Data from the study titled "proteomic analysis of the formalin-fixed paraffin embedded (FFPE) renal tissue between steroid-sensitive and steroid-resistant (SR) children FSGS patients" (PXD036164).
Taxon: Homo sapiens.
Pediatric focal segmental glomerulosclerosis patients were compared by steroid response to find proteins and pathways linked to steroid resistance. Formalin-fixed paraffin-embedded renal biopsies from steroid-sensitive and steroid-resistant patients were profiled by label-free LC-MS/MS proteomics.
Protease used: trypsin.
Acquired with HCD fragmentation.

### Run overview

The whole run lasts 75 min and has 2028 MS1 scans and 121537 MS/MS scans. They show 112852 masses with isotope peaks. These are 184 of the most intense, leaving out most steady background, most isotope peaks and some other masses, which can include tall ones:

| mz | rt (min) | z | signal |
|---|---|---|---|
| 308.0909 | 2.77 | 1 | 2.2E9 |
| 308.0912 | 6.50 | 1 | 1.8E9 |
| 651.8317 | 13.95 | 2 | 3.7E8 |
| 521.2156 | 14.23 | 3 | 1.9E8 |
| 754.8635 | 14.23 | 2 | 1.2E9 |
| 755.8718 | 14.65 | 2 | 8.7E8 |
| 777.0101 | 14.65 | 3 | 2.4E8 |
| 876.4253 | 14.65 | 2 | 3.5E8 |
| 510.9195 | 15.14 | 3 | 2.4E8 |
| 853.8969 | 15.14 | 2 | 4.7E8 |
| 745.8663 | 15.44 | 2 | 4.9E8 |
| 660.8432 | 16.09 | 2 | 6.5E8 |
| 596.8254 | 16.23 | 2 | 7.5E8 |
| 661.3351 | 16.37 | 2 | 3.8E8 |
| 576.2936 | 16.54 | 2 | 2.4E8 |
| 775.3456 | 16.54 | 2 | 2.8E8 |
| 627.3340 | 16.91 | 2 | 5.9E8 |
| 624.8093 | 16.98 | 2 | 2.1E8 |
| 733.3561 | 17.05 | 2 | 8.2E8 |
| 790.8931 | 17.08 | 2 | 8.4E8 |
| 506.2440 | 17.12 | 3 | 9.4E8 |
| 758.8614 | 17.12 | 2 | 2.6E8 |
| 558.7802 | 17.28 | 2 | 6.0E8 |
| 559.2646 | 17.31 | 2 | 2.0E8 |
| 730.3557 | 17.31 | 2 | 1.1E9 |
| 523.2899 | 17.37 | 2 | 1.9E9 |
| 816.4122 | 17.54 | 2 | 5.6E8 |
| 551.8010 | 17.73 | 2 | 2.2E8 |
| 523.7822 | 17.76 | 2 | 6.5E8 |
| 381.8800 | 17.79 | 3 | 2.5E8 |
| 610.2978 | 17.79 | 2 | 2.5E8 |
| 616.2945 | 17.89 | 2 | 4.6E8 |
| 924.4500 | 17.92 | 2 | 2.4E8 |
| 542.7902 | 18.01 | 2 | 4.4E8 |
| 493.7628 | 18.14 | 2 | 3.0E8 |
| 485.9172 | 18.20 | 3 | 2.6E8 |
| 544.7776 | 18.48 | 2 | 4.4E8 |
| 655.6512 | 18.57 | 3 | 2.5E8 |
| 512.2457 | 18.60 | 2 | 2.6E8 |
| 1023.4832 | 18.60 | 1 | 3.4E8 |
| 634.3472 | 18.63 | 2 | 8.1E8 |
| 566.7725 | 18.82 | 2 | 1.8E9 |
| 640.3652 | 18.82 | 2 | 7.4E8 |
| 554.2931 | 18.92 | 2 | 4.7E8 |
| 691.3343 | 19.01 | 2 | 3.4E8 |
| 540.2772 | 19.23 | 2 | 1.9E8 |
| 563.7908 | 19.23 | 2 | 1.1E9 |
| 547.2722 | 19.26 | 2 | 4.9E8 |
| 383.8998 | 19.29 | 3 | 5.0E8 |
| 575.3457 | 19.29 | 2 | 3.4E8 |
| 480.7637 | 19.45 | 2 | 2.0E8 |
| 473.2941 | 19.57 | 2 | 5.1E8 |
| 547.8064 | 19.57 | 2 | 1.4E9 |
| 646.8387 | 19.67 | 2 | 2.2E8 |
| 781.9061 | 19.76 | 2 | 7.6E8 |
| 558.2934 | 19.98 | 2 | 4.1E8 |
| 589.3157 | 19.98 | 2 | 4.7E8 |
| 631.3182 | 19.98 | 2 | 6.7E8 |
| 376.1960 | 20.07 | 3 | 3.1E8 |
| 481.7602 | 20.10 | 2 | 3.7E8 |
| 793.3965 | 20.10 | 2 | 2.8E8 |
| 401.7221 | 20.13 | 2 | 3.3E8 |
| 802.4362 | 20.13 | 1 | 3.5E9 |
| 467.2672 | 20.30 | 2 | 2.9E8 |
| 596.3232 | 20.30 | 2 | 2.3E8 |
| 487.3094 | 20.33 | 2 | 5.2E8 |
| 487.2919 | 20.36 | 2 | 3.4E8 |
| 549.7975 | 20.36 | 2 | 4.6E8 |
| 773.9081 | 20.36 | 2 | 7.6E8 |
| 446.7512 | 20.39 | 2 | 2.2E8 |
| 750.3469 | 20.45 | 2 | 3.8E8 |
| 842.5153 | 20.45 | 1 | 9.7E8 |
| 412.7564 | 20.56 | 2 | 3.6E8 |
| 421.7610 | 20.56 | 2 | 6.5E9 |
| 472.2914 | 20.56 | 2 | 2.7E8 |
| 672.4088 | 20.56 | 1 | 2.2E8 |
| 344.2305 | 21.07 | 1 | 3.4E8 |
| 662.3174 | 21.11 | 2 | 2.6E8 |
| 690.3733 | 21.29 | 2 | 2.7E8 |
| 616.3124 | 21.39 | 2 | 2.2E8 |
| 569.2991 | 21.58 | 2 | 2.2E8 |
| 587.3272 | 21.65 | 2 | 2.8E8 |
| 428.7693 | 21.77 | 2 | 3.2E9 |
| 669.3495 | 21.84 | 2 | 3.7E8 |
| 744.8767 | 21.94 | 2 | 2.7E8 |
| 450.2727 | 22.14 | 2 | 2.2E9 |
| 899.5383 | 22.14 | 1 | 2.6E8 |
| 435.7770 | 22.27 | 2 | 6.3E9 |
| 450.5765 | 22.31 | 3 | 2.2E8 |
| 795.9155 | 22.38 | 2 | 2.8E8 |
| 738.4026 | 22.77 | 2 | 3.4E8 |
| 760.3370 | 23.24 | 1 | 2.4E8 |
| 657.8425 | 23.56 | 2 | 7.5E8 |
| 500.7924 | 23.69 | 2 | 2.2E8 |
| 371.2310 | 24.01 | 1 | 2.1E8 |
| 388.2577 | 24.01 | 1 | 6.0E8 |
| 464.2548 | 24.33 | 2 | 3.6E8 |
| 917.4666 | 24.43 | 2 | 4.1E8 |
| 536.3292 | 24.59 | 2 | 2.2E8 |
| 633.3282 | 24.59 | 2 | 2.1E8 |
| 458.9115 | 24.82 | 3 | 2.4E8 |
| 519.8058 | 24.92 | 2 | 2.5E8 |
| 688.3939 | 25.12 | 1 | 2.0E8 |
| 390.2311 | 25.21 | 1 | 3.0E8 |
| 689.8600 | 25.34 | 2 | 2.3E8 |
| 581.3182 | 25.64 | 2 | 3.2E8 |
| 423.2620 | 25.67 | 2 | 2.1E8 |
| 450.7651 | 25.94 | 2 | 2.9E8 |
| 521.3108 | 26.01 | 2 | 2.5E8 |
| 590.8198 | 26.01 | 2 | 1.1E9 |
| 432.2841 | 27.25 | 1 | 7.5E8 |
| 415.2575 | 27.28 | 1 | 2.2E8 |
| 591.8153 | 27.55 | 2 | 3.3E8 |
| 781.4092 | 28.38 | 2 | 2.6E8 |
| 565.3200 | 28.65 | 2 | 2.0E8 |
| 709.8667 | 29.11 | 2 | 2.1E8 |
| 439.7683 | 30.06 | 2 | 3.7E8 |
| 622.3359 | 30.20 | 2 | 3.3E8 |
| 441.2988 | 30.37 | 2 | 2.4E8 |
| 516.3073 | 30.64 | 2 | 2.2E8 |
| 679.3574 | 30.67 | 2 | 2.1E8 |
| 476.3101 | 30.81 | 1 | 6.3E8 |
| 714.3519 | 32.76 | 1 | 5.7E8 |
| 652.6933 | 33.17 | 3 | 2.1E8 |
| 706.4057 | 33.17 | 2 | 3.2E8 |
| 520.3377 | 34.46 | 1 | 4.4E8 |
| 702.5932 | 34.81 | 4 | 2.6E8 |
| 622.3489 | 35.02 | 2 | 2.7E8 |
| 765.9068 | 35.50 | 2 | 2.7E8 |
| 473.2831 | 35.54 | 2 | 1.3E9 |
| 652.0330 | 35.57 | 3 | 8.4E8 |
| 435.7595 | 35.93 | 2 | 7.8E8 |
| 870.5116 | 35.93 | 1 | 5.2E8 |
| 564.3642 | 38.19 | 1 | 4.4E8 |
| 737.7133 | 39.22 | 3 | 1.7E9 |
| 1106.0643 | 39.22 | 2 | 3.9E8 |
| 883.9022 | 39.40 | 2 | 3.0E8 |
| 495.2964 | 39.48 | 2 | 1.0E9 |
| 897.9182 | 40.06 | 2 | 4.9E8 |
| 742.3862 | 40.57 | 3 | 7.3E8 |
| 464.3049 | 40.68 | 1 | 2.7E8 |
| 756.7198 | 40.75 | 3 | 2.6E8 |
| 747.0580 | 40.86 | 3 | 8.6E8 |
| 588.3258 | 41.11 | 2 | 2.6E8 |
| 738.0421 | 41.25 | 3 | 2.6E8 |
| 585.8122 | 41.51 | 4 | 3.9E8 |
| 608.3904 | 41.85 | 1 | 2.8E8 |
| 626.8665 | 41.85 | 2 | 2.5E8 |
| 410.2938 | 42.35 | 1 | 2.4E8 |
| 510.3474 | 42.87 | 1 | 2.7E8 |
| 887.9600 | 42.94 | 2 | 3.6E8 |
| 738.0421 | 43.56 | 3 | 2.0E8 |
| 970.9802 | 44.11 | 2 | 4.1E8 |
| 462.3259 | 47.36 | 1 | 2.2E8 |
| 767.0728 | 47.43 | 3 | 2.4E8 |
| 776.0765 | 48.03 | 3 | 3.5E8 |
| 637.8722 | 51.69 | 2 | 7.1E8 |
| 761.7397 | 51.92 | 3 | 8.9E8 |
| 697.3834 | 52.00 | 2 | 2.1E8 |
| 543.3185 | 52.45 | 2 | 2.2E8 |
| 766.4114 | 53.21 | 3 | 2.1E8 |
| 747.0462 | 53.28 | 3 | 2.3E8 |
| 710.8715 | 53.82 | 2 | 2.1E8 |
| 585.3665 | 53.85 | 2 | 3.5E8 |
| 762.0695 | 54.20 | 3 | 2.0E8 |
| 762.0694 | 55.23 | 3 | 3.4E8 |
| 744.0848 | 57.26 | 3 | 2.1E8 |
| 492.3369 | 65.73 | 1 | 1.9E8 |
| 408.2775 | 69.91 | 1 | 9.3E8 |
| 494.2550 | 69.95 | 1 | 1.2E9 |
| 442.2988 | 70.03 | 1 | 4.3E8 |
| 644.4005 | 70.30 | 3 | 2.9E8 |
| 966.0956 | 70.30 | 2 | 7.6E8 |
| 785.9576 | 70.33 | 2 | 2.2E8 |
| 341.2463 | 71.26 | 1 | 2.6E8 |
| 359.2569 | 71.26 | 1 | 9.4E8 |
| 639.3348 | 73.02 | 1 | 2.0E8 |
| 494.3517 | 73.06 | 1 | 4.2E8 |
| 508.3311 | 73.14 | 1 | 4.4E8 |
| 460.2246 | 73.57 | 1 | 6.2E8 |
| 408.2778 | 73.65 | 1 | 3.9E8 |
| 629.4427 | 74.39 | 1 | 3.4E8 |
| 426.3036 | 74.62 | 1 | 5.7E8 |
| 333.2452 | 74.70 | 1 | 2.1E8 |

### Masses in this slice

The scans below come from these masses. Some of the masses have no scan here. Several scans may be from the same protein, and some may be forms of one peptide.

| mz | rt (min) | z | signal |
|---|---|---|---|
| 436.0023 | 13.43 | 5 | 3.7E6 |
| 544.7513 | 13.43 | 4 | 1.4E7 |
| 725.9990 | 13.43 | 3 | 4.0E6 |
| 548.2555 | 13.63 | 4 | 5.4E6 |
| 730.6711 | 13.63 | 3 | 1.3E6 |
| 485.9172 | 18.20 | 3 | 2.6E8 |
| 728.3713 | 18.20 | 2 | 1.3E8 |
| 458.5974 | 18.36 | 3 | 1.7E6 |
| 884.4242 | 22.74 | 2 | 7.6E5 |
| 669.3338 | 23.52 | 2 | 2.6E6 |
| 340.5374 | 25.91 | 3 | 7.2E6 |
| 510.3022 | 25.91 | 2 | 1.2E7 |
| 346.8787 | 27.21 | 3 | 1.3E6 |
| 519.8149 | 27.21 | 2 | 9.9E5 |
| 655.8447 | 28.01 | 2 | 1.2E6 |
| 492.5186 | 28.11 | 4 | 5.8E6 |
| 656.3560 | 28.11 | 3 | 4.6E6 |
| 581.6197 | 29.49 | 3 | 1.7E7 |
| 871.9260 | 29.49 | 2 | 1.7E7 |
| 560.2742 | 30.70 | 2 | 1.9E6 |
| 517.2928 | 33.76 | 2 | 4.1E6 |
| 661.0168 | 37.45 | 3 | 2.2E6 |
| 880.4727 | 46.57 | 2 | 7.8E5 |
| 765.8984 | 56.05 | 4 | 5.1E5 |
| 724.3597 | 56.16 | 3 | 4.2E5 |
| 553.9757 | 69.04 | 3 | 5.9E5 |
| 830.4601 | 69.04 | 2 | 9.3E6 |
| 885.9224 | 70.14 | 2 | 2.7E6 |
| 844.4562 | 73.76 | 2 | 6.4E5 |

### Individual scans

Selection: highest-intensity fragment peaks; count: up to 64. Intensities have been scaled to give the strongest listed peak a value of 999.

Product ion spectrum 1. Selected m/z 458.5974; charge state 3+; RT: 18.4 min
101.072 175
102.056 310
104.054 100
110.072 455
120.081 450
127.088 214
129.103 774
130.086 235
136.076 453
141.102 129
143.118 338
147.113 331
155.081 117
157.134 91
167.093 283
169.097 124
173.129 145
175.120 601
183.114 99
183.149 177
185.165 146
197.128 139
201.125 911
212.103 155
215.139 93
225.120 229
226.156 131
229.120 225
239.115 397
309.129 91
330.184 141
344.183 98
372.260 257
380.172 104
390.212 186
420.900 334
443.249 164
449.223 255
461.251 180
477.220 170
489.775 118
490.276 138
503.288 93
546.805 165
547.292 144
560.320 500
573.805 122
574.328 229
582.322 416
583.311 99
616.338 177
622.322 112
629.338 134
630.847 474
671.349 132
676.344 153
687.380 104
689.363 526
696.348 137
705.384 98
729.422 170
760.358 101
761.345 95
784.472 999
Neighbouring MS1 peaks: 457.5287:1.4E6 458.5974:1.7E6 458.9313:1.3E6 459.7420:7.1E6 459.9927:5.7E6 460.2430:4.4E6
Matched peaks: 101.072 imm(Q); 110.072 imm(H); 175.120 y1; 183.149 a2; 344.183 b6++; 380.172 internal ANH[Carbamidomethyl]; 420.900 y11+++; 461.251 y4; 477.220 internal PANH[Carbamidomethyl]; 489.775 y8++; 490.276 y8++ 13C; 546.805 y9++; 573.805 y10-NH3++; 574.328 y5; 582.322 y10++; 622.322 y11-NH3++; 630.847 y11++; 784.472 y7
Candidates:
#1 LPANH[Carbamidomethyl]PLLTGQR, 90%

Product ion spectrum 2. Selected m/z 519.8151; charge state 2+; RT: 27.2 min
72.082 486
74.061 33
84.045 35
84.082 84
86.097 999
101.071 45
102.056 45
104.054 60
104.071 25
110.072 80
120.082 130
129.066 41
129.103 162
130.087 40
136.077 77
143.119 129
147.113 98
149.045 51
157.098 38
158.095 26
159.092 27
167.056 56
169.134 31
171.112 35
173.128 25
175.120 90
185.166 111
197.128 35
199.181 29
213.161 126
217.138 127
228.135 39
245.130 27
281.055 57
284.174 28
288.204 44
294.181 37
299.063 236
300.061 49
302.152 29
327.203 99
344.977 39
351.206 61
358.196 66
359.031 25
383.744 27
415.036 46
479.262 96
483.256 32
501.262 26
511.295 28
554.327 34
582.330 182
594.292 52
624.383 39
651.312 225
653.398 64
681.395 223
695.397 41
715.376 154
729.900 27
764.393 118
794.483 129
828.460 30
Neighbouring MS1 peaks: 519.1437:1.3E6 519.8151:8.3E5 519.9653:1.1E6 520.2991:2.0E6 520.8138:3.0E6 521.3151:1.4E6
Matched peaks: 72.082 imm(V); 84.045 imm(Q-NH3); 84.082 imm(K-NH3); 86.097 imm(L/I); 101.071 imm(Q); 104.054 imm(M); 110.072 imm(H); 129.103 y1-H2O; 130.087 y1-NH3; 147.113 y1; 217.138 a2; 245.130 b2; 284.174 y2; 302.152 b3; 511.295 y4; 624.383 y5; 794.483 y7
Candidates:
#1 MLGILVQHK, 95%

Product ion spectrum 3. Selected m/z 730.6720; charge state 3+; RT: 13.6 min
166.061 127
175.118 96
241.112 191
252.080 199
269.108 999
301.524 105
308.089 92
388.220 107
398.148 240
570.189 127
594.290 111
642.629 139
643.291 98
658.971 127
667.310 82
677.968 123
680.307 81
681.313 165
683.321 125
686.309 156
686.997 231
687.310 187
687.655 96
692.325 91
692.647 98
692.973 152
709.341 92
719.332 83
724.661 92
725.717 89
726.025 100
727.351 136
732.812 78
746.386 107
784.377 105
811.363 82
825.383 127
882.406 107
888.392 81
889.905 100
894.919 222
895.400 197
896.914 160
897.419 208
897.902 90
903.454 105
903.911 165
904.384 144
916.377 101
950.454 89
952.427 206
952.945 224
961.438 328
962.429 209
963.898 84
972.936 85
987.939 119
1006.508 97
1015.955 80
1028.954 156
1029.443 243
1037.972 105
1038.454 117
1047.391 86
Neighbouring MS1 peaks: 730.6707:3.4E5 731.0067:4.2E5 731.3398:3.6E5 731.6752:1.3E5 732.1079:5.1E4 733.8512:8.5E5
Matched peaks: 241.112 a2; 269.108 b2; 398.148 b3; 570.189 b5; 709.341 y8-H2O; 724.661 p-H2O+++; 727.351 y8; 746.386 y15++; 888.392 y18-NH3++; 896.914 y18++; 897.419 y18++ 13C; 952.427 y19-H2O++; 952.945 y19-NH3++; 961.438 y19++; 1028.954 b20-H2O++; 1029.443 b20-NH3++; 1037.972 b20++; 1047.391 b10
Candidates:
#1 MHEGDEGPGHHHK[Methyl]PGLGEGTP, 35%

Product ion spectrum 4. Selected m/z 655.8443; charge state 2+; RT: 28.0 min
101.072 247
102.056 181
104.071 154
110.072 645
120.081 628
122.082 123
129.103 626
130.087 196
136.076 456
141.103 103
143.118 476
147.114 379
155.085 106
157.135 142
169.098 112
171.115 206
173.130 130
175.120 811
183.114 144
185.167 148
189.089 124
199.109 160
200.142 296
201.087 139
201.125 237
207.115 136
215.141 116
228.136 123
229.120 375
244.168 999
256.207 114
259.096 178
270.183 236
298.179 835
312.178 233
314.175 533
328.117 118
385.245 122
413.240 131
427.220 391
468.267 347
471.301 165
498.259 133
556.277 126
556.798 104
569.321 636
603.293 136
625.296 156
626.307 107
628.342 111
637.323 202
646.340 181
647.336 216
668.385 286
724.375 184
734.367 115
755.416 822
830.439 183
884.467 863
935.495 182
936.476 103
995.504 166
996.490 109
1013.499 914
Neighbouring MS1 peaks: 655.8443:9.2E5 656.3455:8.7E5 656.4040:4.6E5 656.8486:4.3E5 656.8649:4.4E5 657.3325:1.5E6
Matched peaks: 102.056 imm(E); 110.072 imm(H); 171.115 a2; 173.130 internal VT-CO; 175.120 y1; 183.114 internal VT-H2O; 199.109 b2; 201.125 internal VT; 229.120 internal VE; 270.183 a3; 298.179 b3; 312.178 y2; 427.220 b4; 468.267 y4; 498.259 y9-H2O++; 556.798 y10++; 569.321 y5; 647.336 p-NH3++; 668.385 y6; 755.416 y7; 884.467 y8; 995.504 y9-H2O; 996.490 y9-NH3; 1013.499 y9
Candidates:
#1 [Formyl]-GIVEESVTGVHR, 85%

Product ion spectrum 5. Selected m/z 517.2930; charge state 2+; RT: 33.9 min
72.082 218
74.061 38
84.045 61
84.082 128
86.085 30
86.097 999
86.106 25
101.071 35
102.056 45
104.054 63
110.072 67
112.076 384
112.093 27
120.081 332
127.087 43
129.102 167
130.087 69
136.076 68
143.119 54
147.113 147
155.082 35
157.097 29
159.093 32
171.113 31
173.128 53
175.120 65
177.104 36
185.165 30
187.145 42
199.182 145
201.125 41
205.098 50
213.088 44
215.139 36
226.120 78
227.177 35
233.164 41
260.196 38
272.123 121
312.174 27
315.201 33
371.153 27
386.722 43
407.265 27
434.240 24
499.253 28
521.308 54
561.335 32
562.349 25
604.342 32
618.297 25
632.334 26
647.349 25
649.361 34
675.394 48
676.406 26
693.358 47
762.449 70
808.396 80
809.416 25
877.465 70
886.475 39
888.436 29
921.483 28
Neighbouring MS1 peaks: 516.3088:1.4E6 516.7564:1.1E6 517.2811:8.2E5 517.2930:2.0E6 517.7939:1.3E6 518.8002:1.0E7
Matched peaks: 84.045 imm(Q-NH3); 84.082 imm(K-NH3); 86.097 imm(L/I); 101.071 imm(Q); 120.081 imm(F); 129.102 a1; 130.087 y1-NH3; 147.113 y1; 260.196 y2; 272.123 b2; 407.265 y3; 521.308 y4; 632.334 y5-NH3; 649.361 y5; 762.449 y6; 877.465 y7
Candidates:
#1 K[Formyl]DLQNFLK, 85%

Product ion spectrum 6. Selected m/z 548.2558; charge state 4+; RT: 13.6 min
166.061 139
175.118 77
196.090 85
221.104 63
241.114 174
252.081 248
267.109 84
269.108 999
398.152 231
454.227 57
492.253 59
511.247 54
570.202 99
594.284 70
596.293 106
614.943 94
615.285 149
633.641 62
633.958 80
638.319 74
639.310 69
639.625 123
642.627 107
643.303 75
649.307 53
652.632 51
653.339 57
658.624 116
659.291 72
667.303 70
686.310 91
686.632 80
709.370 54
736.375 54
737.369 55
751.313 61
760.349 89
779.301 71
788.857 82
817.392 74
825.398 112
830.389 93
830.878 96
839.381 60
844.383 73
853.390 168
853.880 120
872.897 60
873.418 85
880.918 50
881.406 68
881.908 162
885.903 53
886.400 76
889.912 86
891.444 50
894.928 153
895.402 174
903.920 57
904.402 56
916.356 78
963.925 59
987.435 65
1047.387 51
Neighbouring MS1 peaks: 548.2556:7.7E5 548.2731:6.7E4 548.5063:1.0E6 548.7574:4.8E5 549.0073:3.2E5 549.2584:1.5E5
Matched peaks: 241.114 a2; 269.108 b2; 398.152 b3; 570.202 b5; 639.625 b18+++; 658.624 b19+++; 737.369 y15-H2O++; 885.903 b17-NH3++; 886.400 b17-NH3++ 13C; 987.435 b19++; 1047.387 b10
Candidates:
#1 MHEGDEGPGHHHK[Methyl]PGLGEGTP, 20%
#2 MHEGDEGPGHHHKPGLGE[Methyl]GTP, 5%
These differ only in where the modification sits.

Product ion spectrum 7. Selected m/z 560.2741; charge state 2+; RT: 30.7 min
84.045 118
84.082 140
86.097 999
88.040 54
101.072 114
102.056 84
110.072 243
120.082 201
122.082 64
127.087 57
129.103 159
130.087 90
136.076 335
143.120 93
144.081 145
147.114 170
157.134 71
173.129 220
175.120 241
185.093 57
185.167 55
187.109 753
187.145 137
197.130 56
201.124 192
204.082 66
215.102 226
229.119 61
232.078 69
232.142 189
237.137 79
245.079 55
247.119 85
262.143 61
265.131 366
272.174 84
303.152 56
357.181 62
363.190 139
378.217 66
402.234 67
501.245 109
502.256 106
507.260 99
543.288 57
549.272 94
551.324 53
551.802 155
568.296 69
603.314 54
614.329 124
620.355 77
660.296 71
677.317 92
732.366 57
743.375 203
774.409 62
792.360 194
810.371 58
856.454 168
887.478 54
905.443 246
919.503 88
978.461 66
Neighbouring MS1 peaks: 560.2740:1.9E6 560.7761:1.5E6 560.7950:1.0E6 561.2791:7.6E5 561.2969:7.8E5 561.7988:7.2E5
Matched peaks: 84.045 imm(Q-NH3); 84.082 imm(K-NH3); 86.097 imm(L/I); 88.040 a1; 101.072 imm(Q); 129.103 y1-H2O; 130.087 y1-NH3; 147.114 y1; 187.109 a2; 215.102 b2; 262.143 y2; 357.181 internal LDQ; 363.190 y3; 549.272 y4; 660.296 y5-NH3; 677.317 y5; 792.360 y6; 905.443 y7
Candidates:
#1 DVLDQWTDK, 99%

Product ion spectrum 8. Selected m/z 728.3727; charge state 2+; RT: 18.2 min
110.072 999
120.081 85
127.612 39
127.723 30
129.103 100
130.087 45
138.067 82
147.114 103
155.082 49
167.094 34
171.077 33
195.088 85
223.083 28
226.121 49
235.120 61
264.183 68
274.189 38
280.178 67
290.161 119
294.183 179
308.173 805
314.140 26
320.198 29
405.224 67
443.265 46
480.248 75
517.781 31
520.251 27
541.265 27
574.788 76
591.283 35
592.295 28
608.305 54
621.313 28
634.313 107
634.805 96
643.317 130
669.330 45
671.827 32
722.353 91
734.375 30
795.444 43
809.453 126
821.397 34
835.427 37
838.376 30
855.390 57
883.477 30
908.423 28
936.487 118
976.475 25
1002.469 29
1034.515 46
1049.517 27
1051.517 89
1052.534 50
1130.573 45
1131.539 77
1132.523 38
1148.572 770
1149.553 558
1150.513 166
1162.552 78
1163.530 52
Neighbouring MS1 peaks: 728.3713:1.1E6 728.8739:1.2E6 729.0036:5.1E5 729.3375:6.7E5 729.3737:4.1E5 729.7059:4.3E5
Matched peaks: 110.072 imm(H); 120.081 imm(F); 129.103 y1-H2O; 130.087 y1-NH3; 147.114 y1; 167.094 internal GH-CO; 195.088 internal GH; 235.120 internal HP; 280.178 a3; 290.161 b3-H2O; 294.183 y2; 308.173 b3; 405.224 b4; 480.248 y4; 520.251 b5; 541.265 internal PDTLN; 574.788 y10++; 591.283 y5-NH3; 608.305 y5; 621.313 b6; 634.313 y11-H2O++; 634.805 y11-NH3++; 643.317 y11++; 671.827 y12++; 722.353 y6; 734.375 b7; 835.427 y7; 936.487 y8; 976.475 b9; 1051.517 y9; 1130.573 y10-H2O; 1131.539 y10-NH3; 1148.572 y10; 1162.552 b11
Candidates:
#1 LGHPDTLNQGEFK, 99%

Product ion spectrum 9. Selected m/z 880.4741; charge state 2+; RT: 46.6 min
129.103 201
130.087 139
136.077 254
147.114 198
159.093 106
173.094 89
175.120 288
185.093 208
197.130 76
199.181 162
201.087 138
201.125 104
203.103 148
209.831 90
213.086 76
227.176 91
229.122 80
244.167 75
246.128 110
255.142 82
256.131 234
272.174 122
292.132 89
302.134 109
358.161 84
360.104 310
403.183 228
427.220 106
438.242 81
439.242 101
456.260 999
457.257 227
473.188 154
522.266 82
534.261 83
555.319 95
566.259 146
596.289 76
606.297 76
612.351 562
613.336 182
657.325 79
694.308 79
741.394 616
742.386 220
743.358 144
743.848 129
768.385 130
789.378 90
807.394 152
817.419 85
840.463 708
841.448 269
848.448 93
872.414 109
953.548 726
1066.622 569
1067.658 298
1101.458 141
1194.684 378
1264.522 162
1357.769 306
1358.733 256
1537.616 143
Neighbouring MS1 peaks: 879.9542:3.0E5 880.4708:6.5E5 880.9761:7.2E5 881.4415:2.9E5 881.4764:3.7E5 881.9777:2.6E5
Matched peaks: nothing assigned
Candidates: unidentified

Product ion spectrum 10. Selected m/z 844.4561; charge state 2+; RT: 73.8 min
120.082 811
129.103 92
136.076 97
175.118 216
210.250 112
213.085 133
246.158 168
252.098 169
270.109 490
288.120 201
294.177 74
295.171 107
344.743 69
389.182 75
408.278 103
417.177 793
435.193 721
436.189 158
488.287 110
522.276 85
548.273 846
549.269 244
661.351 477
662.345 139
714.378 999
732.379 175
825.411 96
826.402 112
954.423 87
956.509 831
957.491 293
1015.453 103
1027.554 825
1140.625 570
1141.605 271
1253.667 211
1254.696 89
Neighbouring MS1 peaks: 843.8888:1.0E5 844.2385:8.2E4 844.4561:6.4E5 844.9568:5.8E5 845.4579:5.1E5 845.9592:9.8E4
Matched peaks: 120.082 imm(F); 175.118 y1; 246.158 y2; 270.109 b3-H2O; 288.120 b3; 417.177 b4-H2O; 435.193 b4; 488.287 y4; 548.273 b5; 661.351 b6; 714.378 y6; 732.379 b7; 825.411 y7-H2O; 826.402 y7-NH3; 956.509 y8; 1027.554 y9; 1140.625 y10
Candidates:
#1 [Formyl]-ATSFLLALEPELEAR, 90%

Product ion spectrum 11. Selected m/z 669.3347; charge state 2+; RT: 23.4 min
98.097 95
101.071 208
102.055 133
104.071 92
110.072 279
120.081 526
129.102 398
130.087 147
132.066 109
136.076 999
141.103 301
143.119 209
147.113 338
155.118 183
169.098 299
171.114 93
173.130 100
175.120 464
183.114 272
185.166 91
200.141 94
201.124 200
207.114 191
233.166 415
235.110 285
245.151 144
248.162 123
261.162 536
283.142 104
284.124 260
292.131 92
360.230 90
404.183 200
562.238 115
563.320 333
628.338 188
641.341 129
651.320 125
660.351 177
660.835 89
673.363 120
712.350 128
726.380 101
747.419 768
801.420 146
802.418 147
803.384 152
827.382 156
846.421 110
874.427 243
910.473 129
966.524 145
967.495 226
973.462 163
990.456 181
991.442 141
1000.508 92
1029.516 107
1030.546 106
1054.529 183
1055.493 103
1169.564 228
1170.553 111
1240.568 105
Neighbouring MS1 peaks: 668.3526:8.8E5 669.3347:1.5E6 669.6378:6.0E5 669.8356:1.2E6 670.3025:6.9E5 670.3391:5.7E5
Matched peaks: 136.076 imm(Y); 141.103 a2; 169.098 b2; 175.120 y1; 284.124 b3; 747.419 y7; 910.473 y8; 967.495 y9; 1054.529 y10; 1169.564 y11
Candidates:
#1 PADSGYPAYLGAR, 99%

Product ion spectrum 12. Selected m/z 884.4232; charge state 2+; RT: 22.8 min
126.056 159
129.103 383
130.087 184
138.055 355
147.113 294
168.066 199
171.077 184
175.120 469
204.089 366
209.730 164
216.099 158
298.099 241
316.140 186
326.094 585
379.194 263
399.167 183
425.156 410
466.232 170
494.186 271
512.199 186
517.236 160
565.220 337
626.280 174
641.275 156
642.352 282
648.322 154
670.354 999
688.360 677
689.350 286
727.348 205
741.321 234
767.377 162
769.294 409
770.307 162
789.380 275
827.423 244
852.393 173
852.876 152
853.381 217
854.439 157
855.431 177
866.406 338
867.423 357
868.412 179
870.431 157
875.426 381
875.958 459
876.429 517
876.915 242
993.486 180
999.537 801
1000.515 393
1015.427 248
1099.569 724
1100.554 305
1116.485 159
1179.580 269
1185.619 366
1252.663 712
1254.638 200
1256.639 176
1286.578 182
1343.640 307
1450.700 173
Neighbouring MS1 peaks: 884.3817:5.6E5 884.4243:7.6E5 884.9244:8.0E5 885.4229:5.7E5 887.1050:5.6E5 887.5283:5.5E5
Matched peaks: 129.103 y1-H2O; 130.087 y1-NH3; 147.113 y1; 216.099 internal SAG; 298.099 a2; 326.094 b2; 425.156 b3; 494.186 b4-H2O; 512.199 b4; 565.220 b5-H2O; 688.360 y6; 769.294 b7; 875.426 p-H2O++; 999.537 y9; 1185.619 y11; 1256.639 y12
Candidates:
#1 [Formyl]-HC[Carbamidomethyl]VSAGEPITPDVTEK, 40%

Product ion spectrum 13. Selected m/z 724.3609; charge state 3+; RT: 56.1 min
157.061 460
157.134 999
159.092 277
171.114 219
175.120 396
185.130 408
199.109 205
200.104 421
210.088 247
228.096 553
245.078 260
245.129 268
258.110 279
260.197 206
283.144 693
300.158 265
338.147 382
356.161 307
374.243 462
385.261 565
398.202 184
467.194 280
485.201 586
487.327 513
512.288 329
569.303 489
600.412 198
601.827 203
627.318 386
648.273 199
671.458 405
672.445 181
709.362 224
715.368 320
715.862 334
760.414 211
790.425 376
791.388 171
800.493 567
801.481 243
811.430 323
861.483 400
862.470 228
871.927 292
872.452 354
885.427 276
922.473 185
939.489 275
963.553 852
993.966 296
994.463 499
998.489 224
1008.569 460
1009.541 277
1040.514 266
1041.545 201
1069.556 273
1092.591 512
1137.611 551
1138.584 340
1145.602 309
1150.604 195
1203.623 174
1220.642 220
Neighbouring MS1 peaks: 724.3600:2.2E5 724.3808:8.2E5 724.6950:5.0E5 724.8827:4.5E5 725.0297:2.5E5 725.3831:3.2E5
Matched peaks: 157.134 a2; 175.120 y1; 185.130 b2; 300.158 b3; 385.261 y3; 861.483 y7; 871.927 y13++; 993.966 y15++; 994.463 y15++ 13C; 1008.569 y8; 1145.602 y9
Candidates:
#1 ALDEYYDK[Formyl]HFTEFVPLR, 85%

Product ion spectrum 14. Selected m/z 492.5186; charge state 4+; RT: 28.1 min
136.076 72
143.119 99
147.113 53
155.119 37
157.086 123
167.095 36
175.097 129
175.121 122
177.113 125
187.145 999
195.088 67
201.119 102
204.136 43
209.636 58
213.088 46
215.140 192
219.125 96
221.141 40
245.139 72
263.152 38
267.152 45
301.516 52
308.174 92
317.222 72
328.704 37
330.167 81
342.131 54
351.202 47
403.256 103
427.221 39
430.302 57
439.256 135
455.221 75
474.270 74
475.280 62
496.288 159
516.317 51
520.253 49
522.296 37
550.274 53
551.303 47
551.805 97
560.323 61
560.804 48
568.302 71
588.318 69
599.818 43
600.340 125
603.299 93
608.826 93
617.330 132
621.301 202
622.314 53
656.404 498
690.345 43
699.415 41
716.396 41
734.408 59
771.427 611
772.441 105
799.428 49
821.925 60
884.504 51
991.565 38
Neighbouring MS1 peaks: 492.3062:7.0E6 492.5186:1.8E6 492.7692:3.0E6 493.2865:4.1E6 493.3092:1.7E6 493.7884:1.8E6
Compared with scan 8, the neutral mass is about 511.31 Da heavier. Recurring here: that scan's b3, b5 and b6. Shifted by that mass: that scan's y4 to 991.565 (y8 here).
Matched peaks: 143.119 a2; 175.121 y1; 308.174 b3; 330.167 internal DTL; 403.256 y6++; 427.221 internal PDTL; 496.288 y8++; 516.317 y4; 520.253 b5; 551.303 y9-H2O++; 551.805 y9-NH3++; 560.323 y9++; 603.299 b6-H2O; 608.826 y10-NH3++; 617.330 y10++; 621.301 b6; 821.925 y14-NH3++; 991.565 y8
Candidates:
#1 LGHPDTLNQGEFK[Methyl]ELVR, 80%
#2 LGHPDTLNQGE[Methyl]FKELVR, 5%
These differ only in where the modification sits.

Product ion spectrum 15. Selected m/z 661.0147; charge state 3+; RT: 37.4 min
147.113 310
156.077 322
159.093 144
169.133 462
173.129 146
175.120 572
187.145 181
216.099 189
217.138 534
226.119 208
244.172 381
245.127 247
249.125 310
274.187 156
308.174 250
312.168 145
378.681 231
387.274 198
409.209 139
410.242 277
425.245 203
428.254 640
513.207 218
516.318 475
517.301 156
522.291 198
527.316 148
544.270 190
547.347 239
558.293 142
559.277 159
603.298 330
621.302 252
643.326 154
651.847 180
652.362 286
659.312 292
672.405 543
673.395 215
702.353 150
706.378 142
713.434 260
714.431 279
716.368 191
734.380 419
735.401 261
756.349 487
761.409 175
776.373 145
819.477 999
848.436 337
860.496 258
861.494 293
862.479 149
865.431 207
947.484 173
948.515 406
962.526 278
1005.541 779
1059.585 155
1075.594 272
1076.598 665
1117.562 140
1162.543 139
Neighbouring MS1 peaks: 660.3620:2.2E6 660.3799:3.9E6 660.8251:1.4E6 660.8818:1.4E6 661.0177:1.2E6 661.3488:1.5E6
Against scan 8, the neutral mass is about 525.29 Da heavier. Shared peaks include that scan's b3, b6, b7 and b11. Shifted by that mass: scan 8's y1 to 672.405 (y5 here), y2 to 819.477 (y6 here), y4 to 1005.541 (y8 here).
Matched peaks: 175.120 y1; 274.187 y2; 308.174 b3; 387.274 y3; 410.242 y6++; 516.318 y4; 558.293 y9-H2O++; 603.298 b6-H2O; 621.302 b6; 672.405 y5; 716.368 b7-H2O; 734.380 b7; 819.477 y6; 848.436 b8; 948.515 y7; 1005.541 y8; 1162.543 b11
Candidates:
#1 LGHPDTLNQGEFK[Formyl]ELVR, 90%

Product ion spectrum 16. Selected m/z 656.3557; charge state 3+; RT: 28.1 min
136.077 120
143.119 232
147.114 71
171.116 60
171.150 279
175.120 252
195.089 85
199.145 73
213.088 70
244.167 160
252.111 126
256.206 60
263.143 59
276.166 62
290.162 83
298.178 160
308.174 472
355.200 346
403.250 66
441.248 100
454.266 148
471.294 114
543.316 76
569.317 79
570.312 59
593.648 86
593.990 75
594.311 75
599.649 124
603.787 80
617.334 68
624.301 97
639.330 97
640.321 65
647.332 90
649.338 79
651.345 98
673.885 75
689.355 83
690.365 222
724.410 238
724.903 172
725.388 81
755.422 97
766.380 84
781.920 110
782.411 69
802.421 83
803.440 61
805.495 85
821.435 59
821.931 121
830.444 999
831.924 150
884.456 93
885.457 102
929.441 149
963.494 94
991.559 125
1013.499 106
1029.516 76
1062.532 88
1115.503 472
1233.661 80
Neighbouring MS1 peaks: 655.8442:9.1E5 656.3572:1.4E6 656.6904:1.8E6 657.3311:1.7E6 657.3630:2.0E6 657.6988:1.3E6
Against scan 15, this peptide measures about 13.98 Da lighter. Shared peaks include that scan's b3 and y1. Shifted by that mass, divided by the ion's charge: that scan's y6 to 805.495, y6++ to 403.250, y8 to 991.559.
Matched peaks: 143.119 a2; 171.116 b2; 175.120 y1; 290.162 b3-H2O; 308.174 b3; 403.250 y6++; 599.649 y15+++; 617.334 y10++; 673.885 y11++; 724.410 y12++; 781.920 y13++; 805.495 y6; 821.435 y14-H2O++; 821.931 y14-NH3++; 830.444 y14++; 991.559 y8; 1233.661 y10
Candidates:
#1 LGHPDTLNQGEFK[Methyl]ELVR, 65%
#2 LGHPDTLNQGEFKE[Methyl]LVR, 20%
These differ only in where the modification sits.

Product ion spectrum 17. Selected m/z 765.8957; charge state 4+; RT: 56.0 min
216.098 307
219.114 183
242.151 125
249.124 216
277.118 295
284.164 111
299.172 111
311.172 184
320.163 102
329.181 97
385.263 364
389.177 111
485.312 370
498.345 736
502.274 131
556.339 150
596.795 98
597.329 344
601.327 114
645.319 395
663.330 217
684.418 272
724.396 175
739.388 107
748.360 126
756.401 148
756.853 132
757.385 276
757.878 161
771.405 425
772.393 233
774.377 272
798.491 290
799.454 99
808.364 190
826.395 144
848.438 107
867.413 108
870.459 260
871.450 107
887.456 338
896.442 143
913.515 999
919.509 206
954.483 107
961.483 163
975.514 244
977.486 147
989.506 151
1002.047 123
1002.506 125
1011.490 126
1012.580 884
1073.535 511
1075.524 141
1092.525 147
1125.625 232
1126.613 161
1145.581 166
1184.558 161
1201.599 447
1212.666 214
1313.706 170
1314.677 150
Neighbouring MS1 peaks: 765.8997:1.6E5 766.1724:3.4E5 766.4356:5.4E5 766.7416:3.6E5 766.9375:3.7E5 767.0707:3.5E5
Matched peaks: 299.172 y5++; 385.263 y3; 597.329 y5; 757.385 y15++; 771.405 y7; 772.393 b7; 774.377 b14++; 867.413 b16++; 870.459 y8; 1145.581 b22++
Candidates:
#1 IGPFEVENALNEHPSVAESAVVSSPDPIR, 90%

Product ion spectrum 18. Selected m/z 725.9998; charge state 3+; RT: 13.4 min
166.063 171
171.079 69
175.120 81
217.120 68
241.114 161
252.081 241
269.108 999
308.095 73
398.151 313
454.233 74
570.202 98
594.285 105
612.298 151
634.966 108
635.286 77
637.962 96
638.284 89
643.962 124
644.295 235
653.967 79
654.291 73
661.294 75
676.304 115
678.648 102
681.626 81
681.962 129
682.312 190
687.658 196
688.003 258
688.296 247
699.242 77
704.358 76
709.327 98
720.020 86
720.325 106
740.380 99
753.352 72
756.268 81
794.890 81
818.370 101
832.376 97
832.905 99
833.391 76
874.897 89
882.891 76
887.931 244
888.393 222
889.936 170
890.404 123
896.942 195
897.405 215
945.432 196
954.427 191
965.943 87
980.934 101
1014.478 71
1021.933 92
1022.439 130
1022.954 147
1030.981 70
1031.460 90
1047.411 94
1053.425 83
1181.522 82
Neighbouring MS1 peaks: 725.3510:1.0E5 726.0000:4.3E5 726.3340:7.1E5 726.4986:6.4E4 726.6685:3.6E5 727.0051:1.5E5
Matched peaks: 217.120 y2; 241.114 a2; 269.108 b2; 398.151 b3; 454.233 internal PGLGE; 570.202 b5; 612.298 y7-H2O; 682.312 y20+++; 699.242 b6; 720.325 p-NH3+++; 756.268 b7; 794.890 y16-H2O++; 945.432 y19-H2O++; 954.427 y19++; 1021.933 b20-H2O++; 1022.439 b20-NH3++; 1022.954 y20++; 1047.411 b10
Candidates:
#1 MHEGDEGPGHHHKPGLGEGTP, 90%

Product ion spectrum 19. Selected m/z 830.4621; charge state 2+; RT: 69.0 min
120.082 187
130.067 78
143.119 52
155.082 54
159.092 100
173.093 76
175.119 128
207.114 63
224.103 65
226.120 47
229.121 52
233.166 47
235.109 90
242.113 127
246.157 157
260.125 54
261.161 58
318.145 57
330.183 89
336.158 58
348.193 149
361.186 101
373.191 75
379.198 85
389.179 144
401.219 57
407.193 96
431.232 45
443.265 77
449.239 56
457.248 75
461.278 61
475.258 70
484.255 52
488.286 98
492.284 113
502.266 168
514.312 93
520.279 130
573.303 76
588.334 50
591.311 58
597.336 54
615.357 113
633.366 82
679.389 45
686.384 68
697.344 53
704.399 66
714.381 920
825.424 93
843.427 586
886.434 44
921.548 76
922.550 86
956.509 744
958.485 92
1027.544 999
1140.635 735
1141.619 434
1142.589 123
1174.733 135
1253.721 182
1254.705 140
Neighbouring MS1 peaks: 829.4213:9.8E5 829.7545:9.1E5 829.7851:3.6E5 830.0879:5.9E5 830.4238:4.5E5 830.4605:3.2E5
Against scan 10, the neutral mass is about 27.99 Da lighter. Shared peaks include scan 10's y1, y2, y4, y6, y8, y9 and y10. Moved by the same mass: scan 10's b3 to 260.125, b5 to 520.279, b6 to 633.366, b7 to 704.399.
Matched peaks: 120.082 imm(F); 155.082 b2-H2O; 173.093 b2; 175.119 y1; 207.114 internal SF-CO; 233.166 internal FL-CO; 235.109 internal SF; 242.113 b3-H2O; 246.157 y2; 260.125 b3; 261.161 internal FL; 318.145 internal TSF-H2O; 330.183 internal SFL-H2O; 336.158 internal TSF; 348.193 internal SFL; 379.198 a4; 389.179 b4-H2O; 407.193 b4; 449.239 internal TSFL; 461.278 internal SFLL; 488.286 y4; 492.284 a5; 502.266 b5-H2O; 520.279 b5; 615.357 b6-H2O; 633.366 b6; 686.384 b7-H2O; 697.344 y6-NH3; 704.399 b7; 714.381 y6; 825.424 y7-H2O; 843.427 y7; 956.509 y8; 1027.544 y9; 1140.635 y10; 1253.721 y11
Candidates:
#1 ATSFLLALEPELEAR, 99%

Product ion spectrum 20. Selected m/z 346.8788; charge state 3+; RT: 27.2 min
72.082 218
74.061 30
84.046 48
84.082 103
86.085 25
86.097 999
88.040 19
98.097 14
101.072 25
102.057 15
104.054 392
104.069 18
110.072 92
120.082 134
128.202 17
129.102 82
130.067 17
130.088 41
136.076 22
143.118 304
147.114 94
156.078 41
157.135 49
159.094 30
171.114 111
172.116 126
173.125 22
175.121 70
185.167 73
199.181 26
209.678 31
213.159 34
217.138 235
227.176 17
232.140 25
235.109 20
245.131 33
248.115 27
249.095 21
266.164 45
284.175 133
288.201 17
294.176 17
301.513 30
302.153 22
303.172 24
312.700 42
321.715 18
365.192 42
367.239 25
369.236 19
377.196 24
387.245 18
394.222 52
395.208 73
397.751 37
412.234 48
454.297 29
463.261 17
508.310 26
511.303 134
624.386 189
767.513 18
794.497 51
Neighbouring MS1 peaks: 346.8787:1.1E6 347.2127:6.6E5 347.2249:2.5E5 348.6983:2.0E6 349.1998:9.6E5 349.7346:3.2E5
The same neutral mass as scan 2, in a different charge state and at about the same time. The peaks in common include scan 2's b2, b3, y1, y2, y4, y5 and y7.
Matched peaks: 72.082 imm(V); 74.061 y1++; 84.046 imm(Q-NH3); 84.082 imm(K-NH3); 86.097 imm(L/I); 101.072 imm(Q); 104.054 imm(M); 110.072 imm(H); 129.102 y1-H2O; 130.088 y1-NH3; 143.118 internal LG-CO; 147.114 y1; 171.114 internal LG; 199.181 internal IL-CO; 217.138 a2; 227.176 internal IL; 245.131 b2; 266.164 y2-H2O; 284.175 y2; 302.153 b3; 312.700 y5++; 369.236 y6++; 394.222 y3-H2O; 395.208 y3-NH3; 397.751 y7++; 412.234 y3; 454.297 y8++; 511.303 y4; 624.386 y5; 794.497 y7
Candidates:
#1 MLGILVQHK, 99%

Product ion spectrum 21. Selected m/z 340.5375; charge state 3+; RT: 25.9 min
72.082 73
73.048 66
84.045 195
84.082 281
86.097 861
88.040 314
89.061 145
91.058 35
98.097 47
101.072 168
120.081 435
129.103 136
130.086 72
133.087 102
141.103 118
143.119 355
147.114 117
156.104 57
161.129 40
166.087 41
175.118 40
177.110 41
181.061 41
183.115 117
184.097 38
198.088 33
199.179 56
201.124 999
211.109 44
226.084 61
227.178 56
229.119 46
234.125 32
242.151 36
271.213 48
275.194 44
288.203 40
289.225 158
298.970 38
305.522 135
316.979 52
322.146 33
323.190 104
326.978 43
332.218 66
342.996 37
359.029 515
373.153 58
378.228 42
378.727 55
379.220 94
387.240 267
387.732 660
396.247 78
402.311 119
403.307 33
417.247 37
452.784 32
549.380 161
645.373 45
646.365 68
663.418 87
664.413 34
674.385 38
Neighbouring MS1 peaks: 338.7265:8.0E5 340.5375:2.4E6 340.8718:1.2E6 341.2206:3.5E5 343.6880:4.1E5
Matched peaks: 84.045 imm(Q-NH3); 84.082 imm(K-NH3); 86.097 imm(L/I); 88.040 a1; 101.072 imm(Q); 120.081 imm(F); 129.103 y1-H2O; 130.086 y1-NH3; 147.114 y1; 201.124 a2; 211.109 b2-H2O; 229.119 b2; 242.151 internal LQ; 271.213 y2-H2O; 275.194 y4++; 289.225 y2; 332.218 y5++; 387.732 y6-NH3++; 396.247 y6++; 402.311 y3; 452.784 y7++; 549.380 y4; 663.418 y5
Candidates:
#1 DLQNFLK[Methyl]K, 90%

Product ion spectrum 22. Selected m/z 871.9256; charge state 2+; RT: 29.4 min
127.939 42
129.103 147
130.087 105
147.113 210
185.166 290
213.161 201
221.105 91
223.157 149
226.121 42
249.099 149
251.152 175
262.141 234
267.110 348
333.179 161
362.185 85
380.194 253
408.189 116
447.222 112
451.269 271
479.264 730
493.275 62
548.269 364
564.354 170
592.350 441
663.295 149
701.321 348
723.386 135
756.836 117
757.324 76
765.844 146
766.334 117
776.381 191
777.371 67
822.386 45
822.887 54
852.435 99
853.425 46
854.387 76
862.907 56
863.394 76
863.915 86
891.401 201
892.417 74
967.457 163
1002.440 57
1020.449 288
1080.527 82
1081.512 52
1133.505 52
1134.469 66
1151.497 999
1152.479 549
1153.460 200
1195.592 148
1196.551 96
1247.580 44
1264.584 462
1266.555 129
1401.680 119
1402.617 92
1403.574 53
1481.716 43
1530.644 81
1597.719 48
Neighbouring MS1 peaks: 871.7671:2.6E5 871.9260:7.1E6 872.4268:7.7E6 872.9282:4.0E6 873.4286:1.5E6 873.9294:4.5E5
Matched peaks: 129.103 y1-H2O; 130.087 y1-NH3; 147.113 y1; 185.166 a2; 213.161 b2; 223.157 internal HI-CO; 249.099 internal EH-H2O; 251.152 internal HI; 262.141 y2; 267.110 internal EH; 333.179 y3; 362.185 internal IEH-H2O; 380.194 internal IEH; 447.222 y4; 451.269 a4; 479.264 b4; 493.275 internal IEHI; 548.269 y5; 564.354 a5; 592.350 b5; 663.295 y6; 701.321 y12++; 723.386 b6; 756.836 y13-H2O++; 757.324 y13-NH3++; 765.844 y13++; 776.381 y7; 822.386 y14++; 822.887 y14++ 13C; 852.435 b7; 862.907 p-H2O++; 863.394 p-NH3++; 891.401 y8; 967.457 b8; 1002.440 y9-H2O; 1020.449 y9; 1080.527 b9; 1134.469 y10-NH3; 1151.497 y10; 1264.584 y11; 1481.716 b13
Candidates:
#1 VIEHIMEDLDTNADK, 99%

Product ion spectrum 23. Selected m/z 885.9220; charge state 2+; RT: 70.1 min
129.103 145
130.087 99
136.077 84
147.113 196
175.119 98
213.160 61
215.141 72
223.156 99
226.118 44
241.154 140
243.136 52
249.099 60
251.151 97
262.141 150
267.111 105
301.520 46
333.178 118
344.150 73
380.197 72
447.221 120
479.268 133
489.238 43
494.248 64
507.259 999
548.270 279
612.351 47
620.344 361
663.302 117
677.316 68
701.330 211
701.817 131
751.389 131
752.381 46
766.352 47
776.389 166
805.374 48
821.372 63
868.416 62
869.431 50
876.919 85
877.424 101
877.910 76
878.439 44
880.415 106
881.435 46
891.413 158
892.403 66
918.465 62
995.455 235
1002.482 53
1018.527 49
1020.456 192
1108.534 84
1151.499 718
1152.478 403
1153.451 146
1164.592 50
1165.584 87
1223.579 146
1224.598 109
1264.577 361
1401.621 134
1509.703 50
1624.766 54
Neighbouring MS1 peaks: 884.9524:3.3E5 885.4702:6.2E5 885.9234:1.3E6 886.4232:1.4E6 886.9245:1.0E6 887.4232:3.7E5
Relative to scan 22, the neutral mass is about 27.99 Da heavier. Shared peaks include scan 22's y5, y6, y7, y8, y9, y10, y11 and y12++. Moved by the same mass: scan 22's b2 to 241.154, b4 to 507.259, b5 to 620.344, b6 to 751.389, b7 to 880.415.
Matched peaks: 129.103 y1-H2O; 130.087 y1-NH3; 147.113 y1; 213.160 a2; 215.141 internal IE-CO; 223.156 internal HI-CO; 241.154 b2; 243.136 internal IE; 249.099 internal EH-H2O; 251.151 internal HI; 262.141 y2; 267.111 internal EH; 333.178 y3; 344.150 internal DLD; 380.197 internal IEH; 447.221 y4; 489.238 b4-H2O; 507.259 b4; 548.270 y5; 620.344 b5; 663.302 y6; 701.330 y12++; 751.389 b6; 776.389 y7; 876.919 p-H2O++; 877.424 p-H2O++ 13C; 880.415 b7; 891.413 y8; 995.455 b8; 1020.456 y9; 1108.534 b9; 1151.499 y10; 1223.579 b10; 1264.577 y11; 1401.621 y12; 1509.703 b13
Candidates:
#1 [Formyl]-VIEHIMEDLDTNADK, 85%

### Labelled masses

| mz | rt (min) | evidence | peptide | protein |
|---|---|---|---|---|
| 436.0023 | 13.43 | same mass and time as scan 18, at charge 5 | MHEGDEGPGHHHKPGLGEGTP | S100A9 |
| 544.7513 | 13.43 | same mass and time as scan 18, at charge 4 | MHEGDEGPGHHHKPGLGEGTP | S100A9 |
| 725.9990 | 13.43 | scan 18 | MHEGDEGPGHHHKPGLGEGTP | S100A9 |
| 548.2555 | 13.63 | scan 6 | MHEGDEGPGHHHK[Methyl]PGLGEGTP (only a guess) | S100A9, if the peptide is right |
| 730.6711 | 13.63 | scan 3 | MHEGDEGPGHHHK[Methyl]PGLGEGTP (only a guess) | S100A9, if the peptide is right |
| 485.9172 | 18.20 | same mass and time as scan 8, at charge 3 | LGHPDTLNQGEFK | S100A9 |
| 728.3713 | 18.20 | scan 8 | LGHPDTLNQGEFK | S100A9 |
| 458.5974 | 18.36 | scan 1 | LPANH[Carbamidomethyl]PLLTGQR | ATP6V1A |
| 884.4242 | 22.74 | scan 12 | [Formyl]-HC[Carbamidomethyl]VSAGEPITPDVTEK (only a guess) | ACSM3, if the peptide is right |
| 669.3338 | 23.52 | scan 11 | PADSGYPAYLGAR | ATP6V1A |
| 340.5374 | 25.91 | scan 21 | DLQNFLK[Methyl]K | S100A9 |
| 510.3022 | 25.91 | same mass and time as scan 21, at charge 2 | DLQNFLK[Methyl]K | S100A9 |
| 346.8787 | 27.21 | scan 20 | MLGILVQHK | DGLUCY |
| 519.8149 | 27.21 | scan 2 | MLGILVQHK | DGLUCY |
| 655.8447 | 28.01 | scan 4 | [Formyl]-GIVEESVTGVHR | AHCYL1 (or a close relative) |
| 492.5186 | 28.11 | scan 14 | LGHPDTLNQGEFK[Methyl]ELVR (site uncertain) | S100A9 |
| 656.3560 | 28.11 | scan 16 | LGHPDTLNQGEFK[Methyl]ELVR (site uncertain) | S100A9 |
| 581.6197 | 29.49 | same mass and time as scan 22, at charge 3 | VIEHIMEDLDTNADK | S100A9 |
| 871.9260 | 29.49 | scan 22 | VIEHIMEDLDTNADK | S100A9 |
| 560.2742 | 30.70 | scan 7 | DVLDQWTDK | ACSM3 |
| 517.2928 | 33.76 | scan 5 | K[Formyl]DLQNFLK | S100A9 |
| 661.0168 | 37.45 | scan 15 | LGHPDTLNQGEFK[Formyl]ELVR | S100A9 |
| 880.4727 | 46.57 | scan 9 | unknown | - |
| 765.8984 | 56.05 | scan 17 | IGPFEVENALNEHPSVAESAVVSSPDPIR | ACSM3 |
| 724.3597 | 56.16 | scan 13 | ALDEYYDK[Formyl]HFTEFVPLR | ATP6V1A |
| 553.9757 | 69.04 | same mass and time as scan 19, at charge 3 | ATSFLLALEPELEAR | RPN1 |
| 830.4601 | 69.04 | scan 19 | ATSFLLALEPELEAR | RPN1 |
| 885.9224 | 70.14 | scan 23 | [Formyl]-VIEHIMEDLDTNADK | S100A9 |
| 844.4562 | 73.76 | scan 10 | [Formyl]-ATSFLLALEPELEAR | RPN1 |

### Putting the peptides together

- Scans 1, 11 and 13: 3 peptides of V-type proton ATPase catalytic subunit A (ATP6V1A, P38606). These scans cover residues 221-232, 369-381 and 460-476 of its 617 residues.
- Scans 5, 8, 14, 15, 16, 18, 21, 22 and 23: 6 peptides of Protein S100-A9 (S100A9, P06702). These scans cover residues 26-51, 58-72 and 94-114 of its 114 residues. Scans 3 and 6 may belong here too.
- Scans 7 and 17: 2 peptides of Acyl-coenzyme A synthetase ACSM3, mitochondrial (ACSM3, Q53FZ2). These scans cover residues 63-71 and 488-516 of its 586 residues. Scan 12 may belong here too.